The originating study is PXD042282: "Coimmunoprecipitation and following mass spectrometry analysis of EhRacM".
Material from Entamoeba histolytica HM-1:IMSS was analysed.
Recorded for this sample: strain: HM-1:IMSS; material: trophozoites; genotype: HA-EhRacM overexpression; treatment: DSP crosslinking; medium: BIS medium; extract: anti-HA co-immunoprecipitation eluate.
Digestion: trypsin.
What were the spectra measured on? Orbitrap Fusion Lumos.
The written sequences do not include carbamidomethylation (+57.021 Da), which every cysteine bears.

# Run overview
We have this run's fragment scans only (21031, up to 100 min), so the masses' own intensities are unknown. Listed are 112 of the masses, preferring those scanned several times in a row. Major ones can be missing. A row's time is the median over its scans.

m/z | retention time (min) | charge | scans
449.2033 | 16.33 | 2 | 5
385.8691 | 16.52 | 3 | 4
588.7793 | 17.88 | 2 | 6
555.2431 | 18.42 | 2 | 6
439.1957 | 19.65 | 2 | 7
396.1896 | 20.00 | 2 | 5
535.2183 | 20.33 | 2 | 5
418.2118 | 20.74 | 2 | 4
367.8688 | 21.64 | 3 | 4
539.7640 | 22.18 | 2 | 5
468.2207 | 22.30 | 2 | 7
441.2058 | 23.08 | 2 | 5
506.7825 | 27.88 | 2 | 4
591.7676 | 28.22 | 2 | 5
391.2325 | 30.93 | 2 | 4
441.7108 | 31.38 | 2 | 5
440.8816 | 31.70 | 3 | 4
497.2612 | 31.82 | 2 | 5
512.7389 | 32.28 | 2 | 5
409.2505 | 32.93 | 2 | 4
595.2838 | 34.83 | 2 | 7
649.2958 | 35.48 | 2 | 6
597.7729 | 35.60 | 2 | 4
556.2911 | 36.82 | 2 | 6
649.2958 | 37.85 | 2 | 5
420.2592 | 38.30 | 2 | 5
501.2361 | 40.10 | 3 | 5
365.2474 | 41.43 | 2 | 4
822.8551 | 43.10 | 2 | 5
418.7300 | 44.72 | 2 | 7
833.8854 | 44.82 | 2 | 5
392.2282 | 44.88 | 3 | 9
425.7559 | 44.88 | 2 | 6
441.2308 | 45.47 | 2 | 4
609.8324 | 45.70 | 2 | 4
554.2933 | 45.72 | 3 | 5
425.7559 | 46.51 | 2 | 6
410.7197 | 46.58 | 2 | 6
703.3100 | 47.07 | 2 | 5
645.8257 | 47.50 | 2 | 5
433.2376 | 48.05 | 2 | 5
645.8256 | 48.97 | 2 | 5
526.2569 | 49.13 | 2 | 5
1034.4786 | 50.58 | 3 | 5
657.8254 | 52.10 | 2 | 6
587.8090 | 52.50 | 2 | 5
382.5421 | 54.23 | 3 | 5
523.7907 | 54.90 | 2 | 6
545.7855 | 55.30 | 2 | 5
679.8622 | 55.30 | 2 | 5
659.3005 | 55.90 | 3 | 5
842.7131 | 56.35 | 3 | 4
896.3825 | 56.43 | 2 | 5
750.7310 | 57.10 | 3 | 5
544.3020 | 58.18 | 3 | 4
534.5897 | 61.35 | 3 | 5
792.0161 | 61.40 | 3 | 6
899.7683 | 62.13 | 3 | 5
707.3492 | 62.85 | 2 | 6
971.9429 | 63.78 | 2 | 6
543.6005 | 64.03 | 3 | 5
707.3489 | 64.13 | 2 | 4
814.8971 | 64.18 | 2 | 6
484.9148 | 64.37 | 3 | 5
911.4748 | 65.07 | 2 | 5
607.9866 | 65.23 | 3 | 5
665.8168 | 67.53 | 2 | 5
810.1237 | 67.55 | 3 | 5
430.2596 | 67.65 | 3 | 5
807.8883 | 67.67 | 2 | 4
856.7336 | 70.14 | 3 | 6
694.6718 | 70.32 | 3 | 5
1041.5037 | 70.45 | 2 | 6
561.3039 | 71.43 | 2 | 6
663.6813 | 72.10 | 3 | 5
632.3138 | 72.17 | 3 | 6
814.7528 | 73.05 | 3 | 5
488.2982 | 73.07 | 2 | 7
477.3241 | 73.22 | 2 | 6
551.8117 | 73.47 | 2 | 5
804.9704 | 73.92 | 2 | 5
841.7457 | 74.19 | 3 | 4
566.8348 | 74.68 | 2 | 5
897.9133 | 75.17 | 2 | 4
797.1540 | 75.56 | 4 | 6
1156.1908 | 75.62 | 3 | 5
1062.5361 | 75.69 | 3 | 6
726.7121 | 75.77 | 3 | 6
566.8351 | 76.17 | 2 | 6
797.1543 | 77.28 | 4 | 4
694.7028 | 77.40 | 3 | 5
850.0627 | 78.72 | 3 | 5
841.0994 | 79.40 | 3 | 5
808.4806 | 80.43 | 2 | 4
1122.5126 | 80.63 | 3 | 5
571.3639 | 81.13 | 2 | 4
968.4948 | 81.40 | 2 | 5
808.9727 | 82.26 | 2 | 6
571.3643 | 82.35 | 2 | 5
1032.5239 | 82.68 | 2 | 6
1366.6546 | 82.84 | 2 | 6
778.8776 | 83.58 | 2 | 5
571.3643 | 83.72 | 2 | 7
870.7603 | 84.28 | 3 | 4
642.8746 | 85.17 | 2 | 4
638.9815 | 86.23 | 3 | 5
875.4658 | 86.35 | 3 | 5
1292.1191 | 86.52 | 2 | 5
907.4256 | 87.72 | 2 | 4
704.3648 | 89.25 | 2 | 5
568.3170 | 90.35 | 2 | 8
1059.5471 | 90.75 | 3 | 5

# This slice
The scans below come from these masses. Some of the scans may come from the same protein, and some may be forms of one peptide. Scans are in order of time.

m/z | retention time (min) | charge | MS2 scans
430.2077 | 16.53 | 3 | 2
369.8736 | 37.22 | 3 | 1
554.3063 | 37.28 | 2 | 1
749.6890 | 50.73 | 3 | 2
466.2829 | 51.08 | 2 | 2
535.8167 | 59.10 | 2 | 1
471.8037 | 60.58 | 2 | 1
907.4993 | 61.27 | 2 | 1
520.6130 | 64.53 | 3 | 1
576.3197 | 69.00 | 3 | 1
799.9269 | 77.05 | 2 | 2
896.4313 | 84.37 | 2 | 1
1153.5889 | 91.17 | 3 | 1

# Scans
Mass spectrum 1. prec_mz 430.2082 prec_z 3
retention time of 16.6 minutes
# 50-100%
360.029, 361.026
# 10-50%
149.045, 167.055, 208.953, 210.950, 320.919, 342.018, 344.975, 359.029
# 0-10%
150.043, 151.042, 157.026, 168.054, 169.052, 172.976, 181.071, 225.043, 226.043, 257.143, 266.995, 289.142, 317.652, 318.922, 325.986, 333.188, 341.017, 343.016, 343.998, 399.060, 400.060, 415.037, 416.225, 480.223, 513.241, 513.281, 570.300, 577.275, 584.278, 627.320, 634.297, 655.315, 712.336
Annotated peaks:
| m/z | ion |
|---|---|
| 333.188 | y3 |
| 480.223 | y4 |
| 577.275 | y5 |
| 289.142 | y5++ |
| 634.297 | y6 |
| 317.652 | y6++ |
| 513.241 | b5 |
| 584.278 | b6 |
| 655.315 | b7 |
| 712.336 | b8 |
| 416.225 | y4-CH4SO |
| 513.281 | y5-CH4SO |
| 257.143 | y5-CH4SO++ |
| 570.300 | y6-CH4SO |
| 627.320 | a7 |
Peptide candidates:
1) RPGSDAAGPM(ox)ASR (prob. 0.90)
Protein: 20 kDa antigen, putative (EHI_056490, C4M6Y3)

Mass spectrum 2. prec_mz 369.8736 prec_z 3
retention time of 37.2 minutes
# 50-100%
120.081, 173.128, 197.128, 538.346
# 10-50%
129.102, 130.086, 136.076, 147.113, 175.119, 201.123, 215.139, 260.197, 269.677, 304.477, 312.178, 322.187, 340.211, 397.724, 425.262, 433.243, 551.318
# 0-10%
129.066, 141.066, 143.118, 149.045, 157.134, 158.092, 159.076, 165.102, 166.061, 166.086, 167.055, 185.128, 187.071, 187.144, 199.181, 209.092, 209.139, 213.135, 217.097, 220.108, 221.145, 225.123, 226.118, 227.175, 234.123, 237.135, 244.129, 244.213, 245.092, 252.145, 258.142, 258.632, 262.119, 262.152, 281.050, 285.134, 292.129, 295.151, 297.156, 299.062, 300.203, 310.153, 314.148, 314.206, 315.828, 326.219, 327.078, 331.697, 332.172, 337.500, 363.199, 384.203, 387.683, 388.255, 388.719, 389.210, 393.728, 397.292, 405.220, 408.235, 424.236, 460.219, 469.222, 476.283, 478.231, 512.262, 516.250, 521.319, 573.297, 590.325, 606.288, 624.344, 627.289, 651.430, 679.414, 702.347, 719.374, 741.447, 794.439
Annotated peaks:
| m/z | ion |
|---|---|
| 147.113 | y1 |
| 260.197 | y2 |
| 388.255 | y3 |
| 551.318 | y4 |
| 679.414 | y5 |
| 340.211 | y5++ |
| 794.439 | y6 |
| 397.724 | y6++ |
| 433.243 | y7++ |
| 129.102 | y1-H2O |
| 130.086 | y1-NH3 |
| 331.697 | y5-NH3++ |
| 388.719 | y6-H2O++ |
| 389.210 | y6-NH3++ |
| 424.236 | y7-H2O++ |
| 225.123 | b2-H2O |
| 702.347 | b6-H2O |
| 215.139 | a2 |
| 136.076 | imm Y |
Peptide candidates:
1) ELADKYQLK (prob. 0.99)
Protein: Nucleotide binding protein 2, putative (EHI_000610, C4LZB2)

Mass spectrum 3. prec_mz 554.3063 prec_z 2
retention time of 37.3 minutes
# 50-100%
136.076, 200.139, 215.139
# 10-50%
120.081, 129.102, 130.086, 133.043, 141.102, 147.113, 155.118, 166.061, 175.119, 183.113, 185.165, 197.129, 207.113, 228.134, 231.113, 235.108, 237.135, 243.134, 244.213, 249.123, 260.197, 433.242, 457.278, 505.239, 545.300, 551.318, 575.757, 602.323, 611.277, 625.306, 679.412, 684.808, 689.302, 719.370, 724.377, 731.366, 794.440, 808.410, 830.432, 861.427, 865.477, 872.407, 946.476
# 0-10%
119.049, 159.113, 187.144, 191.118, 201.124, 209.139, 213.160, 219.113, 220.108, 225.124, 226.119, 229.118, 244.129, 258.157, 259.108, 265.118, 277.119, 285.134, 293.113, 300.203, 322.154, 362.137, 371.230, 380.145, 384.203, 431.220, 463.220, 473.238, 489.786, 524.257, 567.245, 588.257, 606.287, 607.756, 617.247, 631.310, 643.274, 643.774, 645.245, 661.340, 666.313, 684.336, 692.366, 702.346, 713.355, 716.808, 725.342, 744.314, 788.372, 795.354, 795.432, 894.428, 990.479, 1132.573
The same neutral mass as scan 2, at another charge and at about the same time. Shared peaks include that scan's y1, y2, y4, y5, y6 and y7++.
Annotated peaks:
| m/z | ion |
|---|---|
| 147.113 | y1 |
| 260.197 | y2 |
| 551.318 | y4 |
| 679.412 | y5 |
| 794.440 | y6 |
| 865.477 | y7 |
| 433.242 | y7++ |
| 489.786 | y8++ |
| 243.134 | b2 |
| 129.102 | y1-H2O |
| 130.086 | y1-NH3 |
| 371.230 | y3-NH3 |
| 225.124 | b2-H2O |
| 702.346 | b6-H2O |
| 215.139 | a2 |
| 545.300 | prec-H2O++ |
| 136.076 | imm Y |
Peptide candidates:
1) ELADKYQLK (prob. 0.99)
Protein: Nucleotide binding protein 2, putative (EHI_000610, C4LZB2)

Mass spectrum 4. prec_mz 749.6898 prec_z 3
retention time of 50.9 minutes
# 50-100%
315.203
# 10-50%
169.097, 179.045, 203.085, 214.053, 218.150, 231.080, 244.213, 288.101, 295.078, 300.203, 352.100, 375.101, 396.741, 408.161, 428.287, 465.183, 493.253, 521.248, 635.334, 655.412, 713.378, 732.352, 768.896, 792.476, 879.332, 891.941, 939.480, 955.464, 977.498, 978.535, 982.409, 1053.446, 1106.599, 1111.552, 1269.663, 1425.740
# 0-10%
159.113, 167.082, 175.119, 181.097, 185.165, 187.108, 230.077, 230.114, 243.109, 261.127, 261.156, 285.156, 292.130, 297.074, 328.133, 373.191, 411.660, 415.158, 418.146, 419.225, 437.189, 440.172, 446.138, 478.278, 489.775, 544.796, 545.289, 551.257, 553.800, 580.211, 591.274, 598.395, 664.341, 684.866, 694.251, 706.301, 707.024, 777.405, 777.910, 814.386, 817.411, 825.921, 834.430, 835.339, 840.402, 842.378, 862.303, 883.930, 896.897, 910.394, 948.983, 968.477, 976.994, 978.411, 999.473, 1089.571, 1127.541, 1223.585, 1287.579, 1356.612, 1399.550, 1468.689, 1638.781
Annotated peaks:
| m/z | ion |
|---|---|
| 218.150 | y2 |
| 315.203 | y3 |
| 428.287 | y4 |
| 598.395 | y6 |
| 655.412 | y7 |
| 792.476 | y8 |
| 396.741 | y8++ |
| 978.535 | y10 |
| 489.775 | y10++ |
| 1106.599 | y11 |
| 553.800 | y11++ |
| 1269.663 | y12 |
| 635.334 | y12++ |
| 684.866 | y13++ |
| 1425.740 | y14 |
| 713.378 | y14++ |
| 777.405 | y15++ |
| 834.430 | y16++ |
| 891.941 | y17++ |
| 976.994 | y19++ |
| 295.078 | b2 |
| 352.100 | b3 |
| 465.183 | b4 |
| 580.211 | b5 |
| 694.251 | b6 |
| 879.332 | b8 |
| 978.411 | b9 |
| 910.394 | b17++ |
| 1089.571 | y11-NH3 |
| 544.796 | y11-H2O++ |
| 545.289 | y11-NH3++ |
| 768.896 | y15-NH3++ |
| 825.921 | y16-NH3++ |
| 939.480 | y18-H2O++ |
| 968.477 | y19-NH3++ |
| 231.080 | b2-CH4SO |
| 288.101 | b3-CH4SO |
| 862.303 | b8-NH3 |
| 437.189 | a4 |
| 169.097 | internal PA |
| 230.077 | internal DN |
| 243.109 | internal NQ |
| 285.156 | internal QGV |
| 292.130 | internal YQ |
| 415.158 | internal DNQG |
| 777.910 | y15++ 13C |
| 977.498 | y19++ 13C |
Peptide candidates:
1) M(ox)M(ox)GLDNQGVYQGEHGGILPAK (prob. 0.99)
Protein: Nucleotide binding protein 2, putative (EHI_000610, C4LZB2)

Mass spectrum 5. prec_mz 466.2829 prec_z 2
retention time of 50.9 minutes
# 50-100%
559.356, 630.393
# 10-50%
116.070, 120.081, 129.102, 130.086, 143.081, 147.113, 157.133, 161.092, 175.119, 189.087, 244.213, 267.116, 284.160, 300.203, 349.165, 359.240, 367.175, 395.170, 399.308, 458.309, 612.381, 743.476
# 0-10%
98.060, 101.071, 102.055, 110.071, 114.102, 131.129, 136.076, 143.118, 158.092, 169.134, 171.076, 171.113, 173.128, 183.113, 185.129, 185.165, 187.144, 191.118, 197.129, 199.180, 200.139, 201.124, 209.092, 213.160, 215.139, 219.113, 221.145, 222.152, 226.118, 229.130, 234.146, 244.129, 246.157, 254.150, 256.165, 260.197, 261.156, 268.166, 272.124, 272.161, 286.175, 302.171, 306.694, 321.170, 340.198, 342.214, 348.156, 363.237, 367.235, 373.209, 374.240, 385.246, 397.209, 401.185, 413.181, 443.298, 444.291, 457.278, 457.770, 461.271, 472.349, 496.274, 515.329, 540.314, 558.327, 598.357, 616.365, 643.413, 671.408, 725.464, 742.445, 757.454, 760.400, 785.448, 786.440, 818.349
Annotated peaks:
| m/z | ion |
|---|---|
| 175.119 | y1 |
| 246.157 | y2 |
| 359.240 | y3 |
| 458.309 | y4 |
| 559.356 | y5 |
| 630.393 | y6 |
| 743.476 | y7 |
| 189.087 | b2 |
| 302.171 | b3 |
| 373.209 | b4 |
| 158.092 | y1-NH3 |
| 229.130 | y2-NH3 |
| 342.214 | y3-NH3 |
| 221.145 | y4-NH3++ |
| 612.381 | y6-H2O |
| 306.694 | y6-H2O++ |
| 725.464 | y7-H2O |
| 363.237 | y7-H2O++ |
| 171.076 | b2-H2O |
| 284.160 | b3-H2O |
| 161.092 | a2 |
| 457.278 | prec-H2O++ |
| 457.770 | prec-NH3++ |
| 157.133 | internal IA-CO |
| 173.128 | internal TV-CO |
| 183.113 | internal TV-H2O |
| 185.129 | internal IA |
| 185.165 | internal VL-CO |
| 187.144 | internal TI-CO |
| 197.129 | internal TI-H2O |
| 201.124 | internal TV |
| 213.160 | internal VL |
| 215.139 | internal TI |
| 254.150 | internal ATV-H2O |
| 268.166 | internal TIA-H2O |
| 272.161 | internal ATV |
| 286.175 | internal TIA |
| 385.246 | internal IATV |
Peptide candidates:
1) STIATVLAR (prob. 0.99)
Protein: Nucleotide binding protein 2, putative (EHI_000610, C4LZB2)

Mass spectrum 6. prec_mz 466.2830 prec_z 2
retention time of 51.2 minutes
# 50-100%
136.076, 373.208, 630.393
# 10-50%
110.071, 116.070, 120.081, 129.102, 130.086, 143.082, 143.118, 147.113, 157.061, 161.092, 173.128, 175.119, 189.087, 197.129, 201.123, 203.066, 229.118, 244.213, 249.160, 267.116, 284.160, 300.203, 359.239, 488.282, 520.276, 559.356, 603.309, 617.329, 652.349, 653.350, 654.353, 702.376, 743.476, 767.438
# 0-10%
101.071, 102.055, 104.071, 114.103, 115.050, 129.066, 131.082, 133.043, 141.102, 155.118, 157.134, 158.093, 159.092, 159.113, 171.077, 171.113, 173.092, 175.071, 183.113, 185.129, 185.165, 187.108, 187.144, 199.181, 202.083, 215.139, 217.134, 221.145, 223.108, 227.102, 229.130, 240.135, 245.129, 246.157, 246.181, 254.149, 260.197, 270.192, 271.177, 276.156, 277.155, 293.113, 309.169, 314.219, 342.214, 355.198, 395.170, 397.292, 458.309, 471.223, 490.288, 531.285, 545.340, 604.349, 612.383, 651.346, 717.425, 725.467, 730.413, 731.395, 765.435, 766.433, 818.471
The same precursor as scan 5 and at about the same time. Recurring here: scan 5's b4, y1, y2, y3, y4, y5, y6 and y7.
Annotated peaks:
| m/z | ion |
|---|---|
| 175.119 | y1 |
| 246.157 | y2 |
| 359.239 | y3 |
| 458.309 | y4 |
| 559.356 | y5 |
| 630.393 | y6 |
| 743.476 | y7 |
| 189.087 | b2 |
| 373.208 | b4 |
| 158.093 | y1-NH3 |
| 229.130 | y2-NH3 |
| 342.214 | y3-NH3 |
| 221.145 | y4-NH3++ |
| 271.177 | y5-H2O++ |
| 612.383 | y6-H2O |
| 725.467 | y7-H2O |
| 171.077 | b2-H2O |
| 284.160 | b3-H2O |
| 355.198 | b4-H2O |
| 161.092 | a2 |
Peptide candidates:
1) STIATVLAR (prob. 0.99)
Protein: Nucleotide binding protein 2, putative (EHI_000610, C4LZB2)

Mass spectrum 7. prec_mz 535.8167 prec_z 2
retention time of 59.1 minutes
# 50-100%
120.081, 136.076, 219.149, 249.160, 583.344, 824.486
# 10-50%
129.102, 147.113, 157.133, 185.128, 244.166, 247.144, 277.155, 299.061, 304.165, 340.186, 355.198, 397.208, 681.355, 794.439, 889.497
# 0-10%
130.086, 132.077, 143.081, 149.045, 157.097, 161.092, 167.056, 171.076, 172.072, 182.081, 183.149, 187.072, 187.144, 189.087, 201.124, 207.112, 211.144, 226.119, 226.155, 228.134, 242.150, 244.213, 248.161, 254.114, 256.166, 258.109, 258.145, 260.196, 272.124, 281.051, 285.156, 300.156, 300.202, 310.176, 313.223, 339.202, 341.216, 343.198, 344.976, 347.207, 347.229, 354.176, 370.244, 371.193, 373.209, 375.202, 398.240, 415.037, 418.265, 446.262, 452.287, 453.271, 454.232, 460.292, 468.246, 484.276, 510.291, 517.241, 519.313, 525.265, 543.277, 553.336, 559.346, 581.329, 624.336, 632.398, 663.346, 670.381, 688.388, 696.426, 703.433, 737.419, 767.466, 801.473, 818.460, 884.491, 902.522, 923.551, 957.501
Annotated peaks:
| m/z | ion |
|---|---|
| 147.113 | y1 |
| 244.166 | y2 |
| 373.209 | y3 |
| 583.344 | y5 |
| 696.426 | y6 |
| 767.466 | y7 |
| 824.486 | y8 |
| 923.551 | y9 |
| 247.144 | b2 |
| 304.165 | b3 |
| 375.202 | b4 |
| 129.102 | y1-H2O |
| 130.086 | y1-NH3 |
| 226.155 | y2-H2O |
| 355.198 | y3-H2O |
| 453.271 | y9-H2O++ |
| 219.149 | a2 |
| 347.207 | a4 |
| 157.097 | internal VG |
| 157.133 | internal AI-CO |
| 183.149 | internal IP-CO |
| 185.128 | internal AI |
| 211.144 | internal IP |
| 228.134 | internal VGA |
| 242.150 | internal GAI |
| 339.202 | internal GAIP |
| 340.186 | internal PIE |
| 341.216 | internal VGAI |
| 120.081 | imm F |
Peptide candidates:
1) FVGAIPIEPK (prob. 0.99)
Protein: Nucleotide binding protein 2, putative (EHI_000610, C4LZB2)
Looks chimeric with: LYIGNLSYK, 2+, precursor 535.80. Ions: b2 277.155, y2 310.176, y3 397.208, y4 510.291, y5 624.336, y6 681.355, y7 794.439, y8 957.501

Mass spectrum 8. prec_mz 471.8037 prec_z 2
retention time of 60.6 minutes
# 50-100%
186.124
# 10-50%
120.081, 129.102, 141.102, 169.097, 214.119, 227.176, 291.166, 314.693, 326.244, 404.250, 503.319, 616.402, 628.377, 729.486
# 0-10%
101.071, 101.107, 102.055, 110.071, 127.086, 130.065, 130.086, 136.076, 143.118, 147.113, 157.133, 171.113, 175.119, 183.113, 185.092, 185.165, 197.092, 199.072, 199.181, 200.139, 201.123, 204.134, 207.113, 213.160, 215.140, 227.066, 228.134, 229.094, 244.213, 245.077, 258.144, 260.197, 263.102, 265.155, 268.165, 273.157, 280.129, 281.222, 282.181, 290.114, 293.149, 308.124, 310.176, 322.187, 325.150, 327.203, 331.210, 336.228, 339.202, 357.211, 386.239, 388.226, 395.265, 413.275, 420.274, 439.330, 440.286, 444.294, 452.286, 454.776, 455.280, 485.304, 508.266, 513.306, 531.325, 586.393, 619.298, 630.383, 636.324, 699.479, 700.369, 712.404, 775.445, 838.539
Annotated peaks:
| m/z | ion |
|---|---|
| 147.113 | y1 |
| 204.134 | y2 |
| 291.166 | y3 |
| 404.250 | y4 |
| 503.319 | y5 |
| 616.402 | y6 |
| 729.486 | y7 |
| 214.119 | b2 |
| 327.203 | b3 |
| 440.286 | b4 |
| 129.102 | y1-H2O |
| 130.086 | y1-NH3 |
| 273.157 | y3-H2O |
| 386.239 | y4-H2O |
| 485.304 | y5-H2O |
| 197.092 | b2-NH3 |
| 310.176 | b3-NH3 |
| 186.124 | a2 |
| 183.113 | internal LS-H2O |
| 185.165 | internal VI-CO |
| 199.181 | internal IL-CO |
| 201.123 | internal LS |
| 213.160 | internal VI |
| 227.176 | internal IL |
| 258.144 | internal LSG |
| 326.244 | internal VIL |
| 357.211 | internal VLSG |
| 413.275 | internal LVLS |
| 439.330 | internal ILVL |
| 101.107 | imm K |
Peptide candidates:
1) NVILVLSGK (prob. 0.99)
Protein: Nucleotide binding protein 2, putative (EHI_000610, C4LZB2)

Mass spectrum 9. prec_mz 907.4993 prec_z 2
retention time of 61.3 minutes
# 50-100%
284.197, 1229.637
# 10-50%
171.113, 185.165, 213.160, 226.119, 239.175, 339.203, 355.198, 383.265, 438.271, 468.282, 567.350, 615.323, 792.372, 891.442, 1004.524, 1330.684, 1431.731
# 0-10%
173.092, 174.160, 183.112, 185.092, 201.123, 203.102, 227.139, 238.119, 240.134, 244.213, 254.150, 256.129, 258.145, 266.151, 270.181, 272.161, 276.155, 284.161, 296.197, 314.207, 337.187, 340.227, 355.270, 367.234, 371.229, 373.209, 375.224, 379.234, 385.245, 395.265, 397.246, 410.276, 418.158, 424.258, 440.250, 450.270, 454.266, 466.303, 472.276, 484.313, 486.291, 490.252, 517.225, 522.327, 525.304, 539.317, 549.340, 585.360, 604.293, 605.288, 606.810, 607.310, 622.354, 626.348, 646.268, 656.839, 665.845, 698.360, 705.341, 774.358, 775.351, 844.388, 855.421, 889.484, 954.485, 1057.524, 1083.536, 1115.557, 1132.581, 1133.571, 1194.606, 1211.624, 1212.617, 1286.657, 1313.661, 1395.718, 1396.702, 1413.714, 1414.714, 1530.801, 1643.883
Annotated peaks:
| m/z | ion |
|---|---|
| 276.155 | y2 |
| 375.224 | y3 |
| 490.252 | y4 |
| 604.293 | y5 |
| 705.341 | y6 |
| 792.372 | y7 |
| 891.442 | y8 |
| 1004.524 | y9 |
| 1132.581 | y10 |
| 1229.637 | y11 |
| 615.323 | y11++ |
| 1330.684 | y12 |
| 665.845 | y12++ |
| 1431.731 | y13 |
| 1530.801 | y14 |
| 1643.883 | y15 |
| 171.113 | b2 |
| 284.197 | b3 |
| 383.265 | b4 |
| 484.313 | b5 |
| 585.360 | b6 |
| 258.145 | y2-H2O |
| 774.358 | y7-H2O |
| 775.351 | y7-NH3 |
| 1115.557 | y10-NH3 |
| 1211.624 | y11-H2O |
| 1212.617 | y11-NH3 |
| 606.810 | y11-NH3++ |
| 1313.661 | y12-NH3 |
| 656.839 | y12-H2O++ |
| 1413.714 | y13-H2O |
| 1414.714 | y13-NH3 |
| 466.303 | b5-H2O |
| 567.350 | b6-H2O |
| 355.270 | a4 |
| 183.112 | internal VT-H2O |
| 185.092 | internal TT-H2O |
| 185.165 | internal VI-CO |
| 201.123 | internal VT |
| 203.102 | internal TT |
| 213.160 | internal VI |
| 226.119 | internal PQ |
| 296.197 | internal IVT-H2O |
| 314.207 | internal IVT |
| 339.203 | internal PQL |
| 418.158 | internal STND |
| 438.271 | internal PQLV |
| 440.250 | internal TPQL |
| 525.304 | internal PQLVS |
| 626.348 | internal PQLVST |
| 607.310 | y11-NH3++ 13C |
Peptide candidates:
1) AVIVTTPQLVSTNDVEK (prob. 0.99)
Protein: Nucleotide binding protein 2, putative (EHI_000610, C4LZB2)

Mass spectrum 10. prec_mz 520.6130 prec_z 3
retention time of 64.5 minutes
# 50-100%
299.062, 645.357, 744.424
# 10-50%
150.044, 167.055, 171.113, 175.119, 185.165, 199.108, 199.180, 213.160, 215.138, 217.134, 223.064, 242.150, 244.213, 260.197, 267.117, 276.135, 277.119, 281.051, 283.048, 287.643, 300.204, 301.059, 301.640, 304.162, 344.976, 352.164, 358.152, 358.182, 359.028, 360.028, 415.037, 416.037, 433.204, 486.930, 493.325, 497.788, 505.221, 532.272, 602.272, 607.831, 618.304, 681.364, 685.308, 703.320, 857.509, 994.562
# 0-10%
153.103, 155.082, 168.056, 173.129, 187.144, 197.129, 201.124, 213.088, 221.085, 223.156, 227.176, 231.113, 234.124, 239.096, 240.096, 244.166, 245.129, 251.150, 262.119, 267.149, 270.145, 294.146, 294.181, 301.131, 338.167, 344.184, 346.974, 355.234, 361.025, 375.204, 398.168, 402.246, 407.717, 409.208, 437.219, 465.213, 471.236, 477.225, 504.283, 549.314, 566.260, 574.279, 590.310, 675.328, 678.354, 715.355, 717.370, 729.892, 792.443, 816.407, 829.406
Annotated peaks:
| m/z | ion |
|---|---|
| 175.119 | y1 |
| 304.162 | y2 |
| 433.204 | y3 |
| 532.272 | y4 |
| 645.357 | y5 |
| 744.424 | y6 |
| 857.509 | y7 |
| 994.562 | y8 |
| 497.788 | y8++ |
| 607.831 | y10++ |
| 681.364 | y11++ |
| 729.892 | y12++ |
| 486.930 | y12+++ |
| 199.108 | b2 |
| 566.260 | b5 |
| 703.320 | b6 |
| 352.164 | b6++ |
| 816.407 | b7 |
| 685.308 | b6-H2O |
| 171.113 | a2 |
| 675.328 | a6 |
| 358.152 | internal GYH |
| 465.213 | internal PFGY |
| 471.236 | internal GYHI |
| 505.221 | internal FGYH |
| 602.272 | internal PFGYH |
| 715.355 | internal PFGYHI |
Peptide candidates:
1) TPFGYHIVLVEER (prob. 0.99)
Protein: Peptidyl-prolyl cis-trans isomerase (EHI_044730, C4LT92)

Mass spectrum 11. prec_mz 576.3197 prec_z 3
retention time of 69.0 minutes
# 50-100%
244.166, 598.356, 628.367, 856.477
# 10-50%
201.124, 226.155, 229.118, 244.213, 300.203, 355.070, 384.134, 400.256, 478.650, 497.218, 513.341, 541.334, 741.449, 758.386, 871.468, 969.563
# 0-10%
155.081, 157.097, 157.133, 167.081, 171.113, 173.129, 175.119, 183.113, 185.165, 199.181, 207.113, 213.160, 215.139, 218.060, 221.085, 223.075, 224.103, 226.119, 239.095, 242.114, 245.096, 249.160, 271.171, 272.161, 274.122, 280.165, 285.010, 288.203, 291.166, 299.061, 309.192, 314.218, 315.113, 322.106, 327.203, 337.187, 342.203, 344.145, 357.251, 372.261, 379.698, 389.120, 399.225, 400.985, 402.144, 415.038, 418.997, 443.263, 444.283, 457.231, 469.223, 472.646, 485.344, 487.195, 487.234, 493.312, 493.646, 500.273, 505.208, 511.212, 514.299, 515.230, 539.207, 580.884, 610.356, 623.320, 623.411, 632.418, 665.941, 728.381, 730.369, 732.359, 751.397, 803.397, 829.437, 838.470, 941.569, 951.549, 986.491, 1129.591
Annotated peaks:
| m/z | ion |
|---|---|
| 244.166 | y2 |
| 357.251 | y3 |
| 444.283 | y4 |
| 541.334 | y5 |
| 271.171 | y5++ |
| 598.356 | y6 |
| 758.386 | y7 |
| 379.698 | y7++ |
| 871.468 | y8 |
| 986.491 | y9 |
| 400.256 | b4 |
| 513.341 | b5 |
| 628.367 | b6 |
| 741.449 | b7 |
| 856.477 | b8 |
| 969.563 | b9 |
| 1129.591 | b10 |
| 226.155 | y2-H2O |
| 291.166 | y6-NH3++ |
| 610.356 | b6-H2O |
| 838.470 | b8-H2O |
| 951.549 | b9-H2O |
| 372.261 | a4 |
| 485.344 | a5 |
| 941.569 | a9 |
| 155.081 | internal GP |
| 171.113 | internal GI |
| 173.129 | internal SI-CO |
| 183.113 | internal SI-H2O |
| 201.124 | internal SI |
| 218.060 | internal CG |
| 224.103 | internal GPS-H2O |
| 229.118 | internal LD |
| 242.114 | internal GPS |
| 272.161 | internal TGI |
| 274.122 | internal LC |
| 315.113 | internal CGP |
| 342.203 | internal ILD |
| 344.145 | internal DID |
| 399.225 | internal GILD |
| 402.144 | internal CGPS |
| 457.231 | internal LDID |
Peptide candidates:
1) KTGILDIDLCGPSIPK (prob. 0.99)
Protein: Nucleotide binding protein 2, putative (EHI_000610, C4LZB2)

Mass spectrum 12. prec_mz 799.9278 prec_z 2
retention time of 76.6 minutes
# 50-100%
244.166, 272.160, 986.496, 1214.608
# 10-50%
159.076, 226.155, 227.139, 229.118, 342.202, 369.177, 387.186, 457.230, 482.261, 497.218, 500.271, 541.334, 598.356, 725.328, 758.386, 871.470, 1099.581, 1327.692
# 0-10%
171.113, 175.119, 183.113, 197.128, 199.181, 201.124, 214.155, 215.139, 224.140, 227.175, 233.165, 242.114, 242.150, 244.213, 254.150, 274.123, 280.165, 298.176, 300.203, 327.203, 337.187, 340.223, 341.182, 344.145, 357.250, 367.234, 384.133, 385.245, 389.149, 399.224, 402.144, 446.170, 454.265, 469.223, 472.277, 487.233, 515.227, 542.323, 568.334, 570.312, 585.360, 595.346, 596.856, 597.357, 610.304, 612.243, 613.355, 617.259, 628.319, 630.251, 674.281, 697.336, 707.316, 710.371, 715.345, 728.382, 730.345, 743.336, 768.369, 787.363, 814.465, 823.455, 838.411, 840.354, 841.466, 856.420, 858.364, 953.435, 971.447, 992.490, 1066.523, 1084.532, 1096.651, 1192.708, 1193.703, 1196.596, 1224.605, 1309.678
Relative to scan 11, the neutral mass is about 128.10 Da lighter. Shared peaks include that scan's y2, y3, y5, y6, y7, y8 and y9. Shifted by that mass: scan 11's b4 to 272.160 (b3 here), b5 to 385.245 (b4 here), b6 to 500.271 (b5 here), b7 to 613.355 (b6 here), b8 to 728.382 (b7 here).
Annotated peaks:
| m/z | ion |
|---|---|
| 244.166 | y2 |
| 357.250 | y3 |
| 541.334 | y5 |
| 598.356 | y6 |
| 758.386 | y7 |
| 871.470 | y8 |
| 986.496 | y9 |
| 1099.581 | y10 |
| 1214.608 | y11 |
| 1327.692 | y12 |
| 159.076 | b2 |
| 272.160 | b3 |
| 385.245 | b4 |
| 500.271 | b5 |
| 613.355 | b6 |
| 728.382 | b7 |
| 841.466 | b8 |
| 226.155 | y2-H2O |
| 227.139 | y2-NH3 |
| 340.223 | y3-NH3 |
| 1196.596 | y11-H2O |
| 1309.678 | y12-H2O |
| 254.150 | b3-H2O |
| 367.234 | b4-H2O |
| 482.261 | b5-H2O |
| 595.346 | b6-H2O |
| 710.371 | b7-H2O |
| 823.455 | b8-H2O |
| 472.277 | a5 |
| 585.360 | a6 |
| 171.113 | internal GI |
| 183.113 | internal SI-H2O |
| 199.181 | internal IL-CO |
| 201.124 | internal SI |
| 227.175 | internal IL |
| 229.118 | internal LD |
| 242.114 | internal GPS |
| 274.123 | internal LC |
| 280.165 | internal PSI-H2O |
| 298.176 | internal PSI |
| 342.202 | internal ILD |
| 344.145 | internal DID |
| 389.149 | internal DLC |
| 399.224 | internal GILD |
| 402.144 | internal CGPS |
| 446.170 | internal DLCG |
| 457.230 | internal LDID |
Peptide candidates:
1) TGILDIDLCGPSIPK (prob. 0.99)
Protein: Nucleotide binding protein 2, putative (EHI_000610, C4LZB2)

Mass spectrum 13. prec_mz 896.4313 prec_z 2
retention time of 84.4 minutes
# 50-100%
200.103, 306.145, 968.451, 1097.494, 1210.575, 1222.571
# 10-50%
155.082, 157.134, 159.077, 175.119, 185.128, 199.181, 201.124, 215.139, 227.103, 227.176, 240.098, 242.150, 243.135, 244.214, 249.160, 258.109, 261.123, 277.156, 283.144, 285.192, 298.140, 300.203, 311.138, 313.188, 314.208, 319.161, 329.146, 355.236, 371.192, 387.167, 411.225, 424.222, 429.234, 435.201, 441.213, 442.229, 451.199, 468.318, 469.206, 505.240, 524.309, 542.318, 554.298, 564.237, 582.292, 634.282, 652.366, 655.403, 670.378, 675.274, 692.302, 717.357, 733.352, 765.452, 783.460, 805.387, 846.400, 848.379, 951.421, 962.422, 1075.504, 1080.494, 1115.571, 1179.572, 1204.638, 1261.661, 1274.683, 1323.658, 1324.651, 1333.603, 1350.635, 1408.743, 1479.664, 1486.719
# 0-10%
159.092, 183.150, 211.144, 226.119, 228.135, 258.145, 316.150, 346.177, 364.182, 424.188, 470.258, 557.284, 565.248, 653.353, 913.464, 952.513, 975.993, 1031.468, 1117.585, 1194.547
Annotated peaks:
| m/z | ion |
|---|---|
| 319.161 | y3 |
| 505.240 | y4 |
| 634.282 | y5 |
| 733.352 | y6 |
| 848.379 | y7 |
| 962.422 | y8 |
| 1075.504 | y9 |
| 1222.571 | y10 |
| 1350.635 | y11 |
| 1479.664 | y12 |
| 200.103 | b3 |
| 313.188 | b4 |
| 442.229 | b5 |
| 717.357 | b7 |
| 1333.603 | y11-NH3 |
| 424.222 | b5-H2O |
| 285.192 | a4 |
| 329.146 | internal NDV |
| 371.192 | internal IEQ |
| 159.092 | imm W |
Peptide candidates:
1) GAAIEQFLNDVEWGDK (prob. 0.99)
Protein: Nucleotide binding protein 2, putative (EHI_000610, C4LZB2)

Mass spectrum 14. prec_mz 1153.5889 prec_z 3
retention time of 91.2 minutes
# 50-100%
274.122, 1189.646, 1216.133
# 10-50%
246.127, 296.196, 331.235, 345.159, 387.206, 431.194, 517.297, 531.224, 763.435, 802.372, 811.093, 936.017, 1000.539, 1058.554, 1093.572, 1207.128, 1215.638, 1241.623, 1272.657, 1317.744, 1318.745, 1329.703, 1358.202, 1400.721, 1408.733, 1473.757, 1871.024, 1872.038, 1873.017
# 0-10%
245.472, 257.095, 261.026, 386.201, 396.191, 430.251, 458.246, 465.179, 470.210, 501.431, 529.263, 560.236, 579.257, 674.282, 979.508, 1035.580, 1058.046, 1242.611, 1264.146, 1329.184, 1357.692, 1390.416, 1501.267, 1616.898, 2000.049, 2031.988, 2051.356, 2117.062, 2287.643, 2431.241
Annotated peaks:
| m/z | ion |
|---|---|
| 331.235 | y3 |
| 517.297 | y5 |
| 763.435 | y7 |
| 979.508 | y9 |
| 1189.646 | y11 |
| 1317.744 | y12 |
| 1871.024 | y18 |
| 936.017 | y18++ |
| 2000.049 | y19 |
| 1000.539 | y19++ |
| 1058.046 | y20++ |
| 1093.572 | y21++ |
| 1215.638 | y23++ |
| 1272.657 | y24++ |
| 1329.184 | y25++ |
| 1357.692 | y26++ |
| 1501.267 | y29++ |
| 274.122 | b2 |
| 387.206 | b3 |
| 458.246 | b4 |
| 802.372 | b8 |
| 1207.128 | y23-NH3++ |
| 1264.146 | y24-NH3++ |
| 246.127 | a2 |
| 430.251 | a4 |
| 345.159 | internal CLA |
| 386.201 | internal TGLN |
| 431.194 | internal PFAD |
| 560.236 | internal PFADE |
| 1058.554 | y20++ 13C |
| 1216.133 | y23++ 13C |
| 1318.745 | y12 13C |
| 1358.202 | y26++ 13C |
| 1872.038 | y18 13C |
Peptide candidates:
1) ICLAGETGLNPFADEPSANALKPITDFVADLAK (prob. 0.99)
Protein: Nucleotide binding protein 2, putative (EHI_000610, C4LZB2)

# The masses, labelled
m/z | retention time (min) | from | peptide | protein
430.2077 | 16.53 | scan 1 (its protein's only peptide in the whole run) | RPGSDAAGPM(ox)ASR | 20 kDa antigen, putative (C4M6Y3) (rests on one peptide)
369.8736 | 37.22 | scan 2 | ELADKYQLK | Nucleotide binding protein 2, putative (C4LZB2)
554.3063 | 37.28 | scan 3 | ELADKYQLK | Nucleotide binding protein 2, putative (C4LZB2)
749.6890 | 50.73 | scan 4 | M(ox)M(ox)GLDNQGVYQGEHGGILPAK | Nucleotide binding protein 2, putative (C4LZB2)
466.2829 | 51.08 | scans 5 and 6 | STIATVLAR | Nucleotide binding protein 2, putative (C4LZB2)
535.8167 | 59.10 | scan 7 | FVGAIPIEPK | Nucleotide binding protein 2, putative (C4LZB2)
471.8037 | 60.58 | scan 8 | NVILVLSGK | Nucleotide binding protein 2, putative (C4LZB2)
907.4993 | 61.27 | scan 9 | AVIVTTPQLVSTNDVEK | Nucleotide binding protein 2, putative (C4LZB2)
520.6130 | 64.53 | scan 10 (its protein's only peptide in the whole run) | TPFGYHIVLVEER | Peptidyl-prolyl cis-trans isomerase (C4LT92) (rests on one peptide)
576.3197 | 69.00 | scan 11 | KTGILDIDLCGPSIPK | Nucleotide binding protein 2, putative (C4LZB2)
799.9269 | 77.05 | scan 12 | TGILDIDLCGPSIPK | Nucleotide binding protein 2, putative (C4LZB2)
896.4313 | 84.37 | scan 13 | GAAIEQFLNDVEWGDK | Nucleotide binding protein 2, putative (C4LZB2)
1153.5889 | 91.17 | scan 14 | ICLAGETGLNPFADEPSANALKPITDFVADLAK | Nucleotide binding protein 2, putative (C4LZB2)

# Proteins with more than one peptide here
- Scans 2, 3, 4, 5, 6, 7, 8, 9, 11, 12, 13 and 14: 10 peptides of Nucleotide binding protein 2, putative (EHI_000610, C4LZB2). These scans cover residues 18-26, 32-40, 48-84, 116-131, 162-178 and 219-270 of its 273 residues.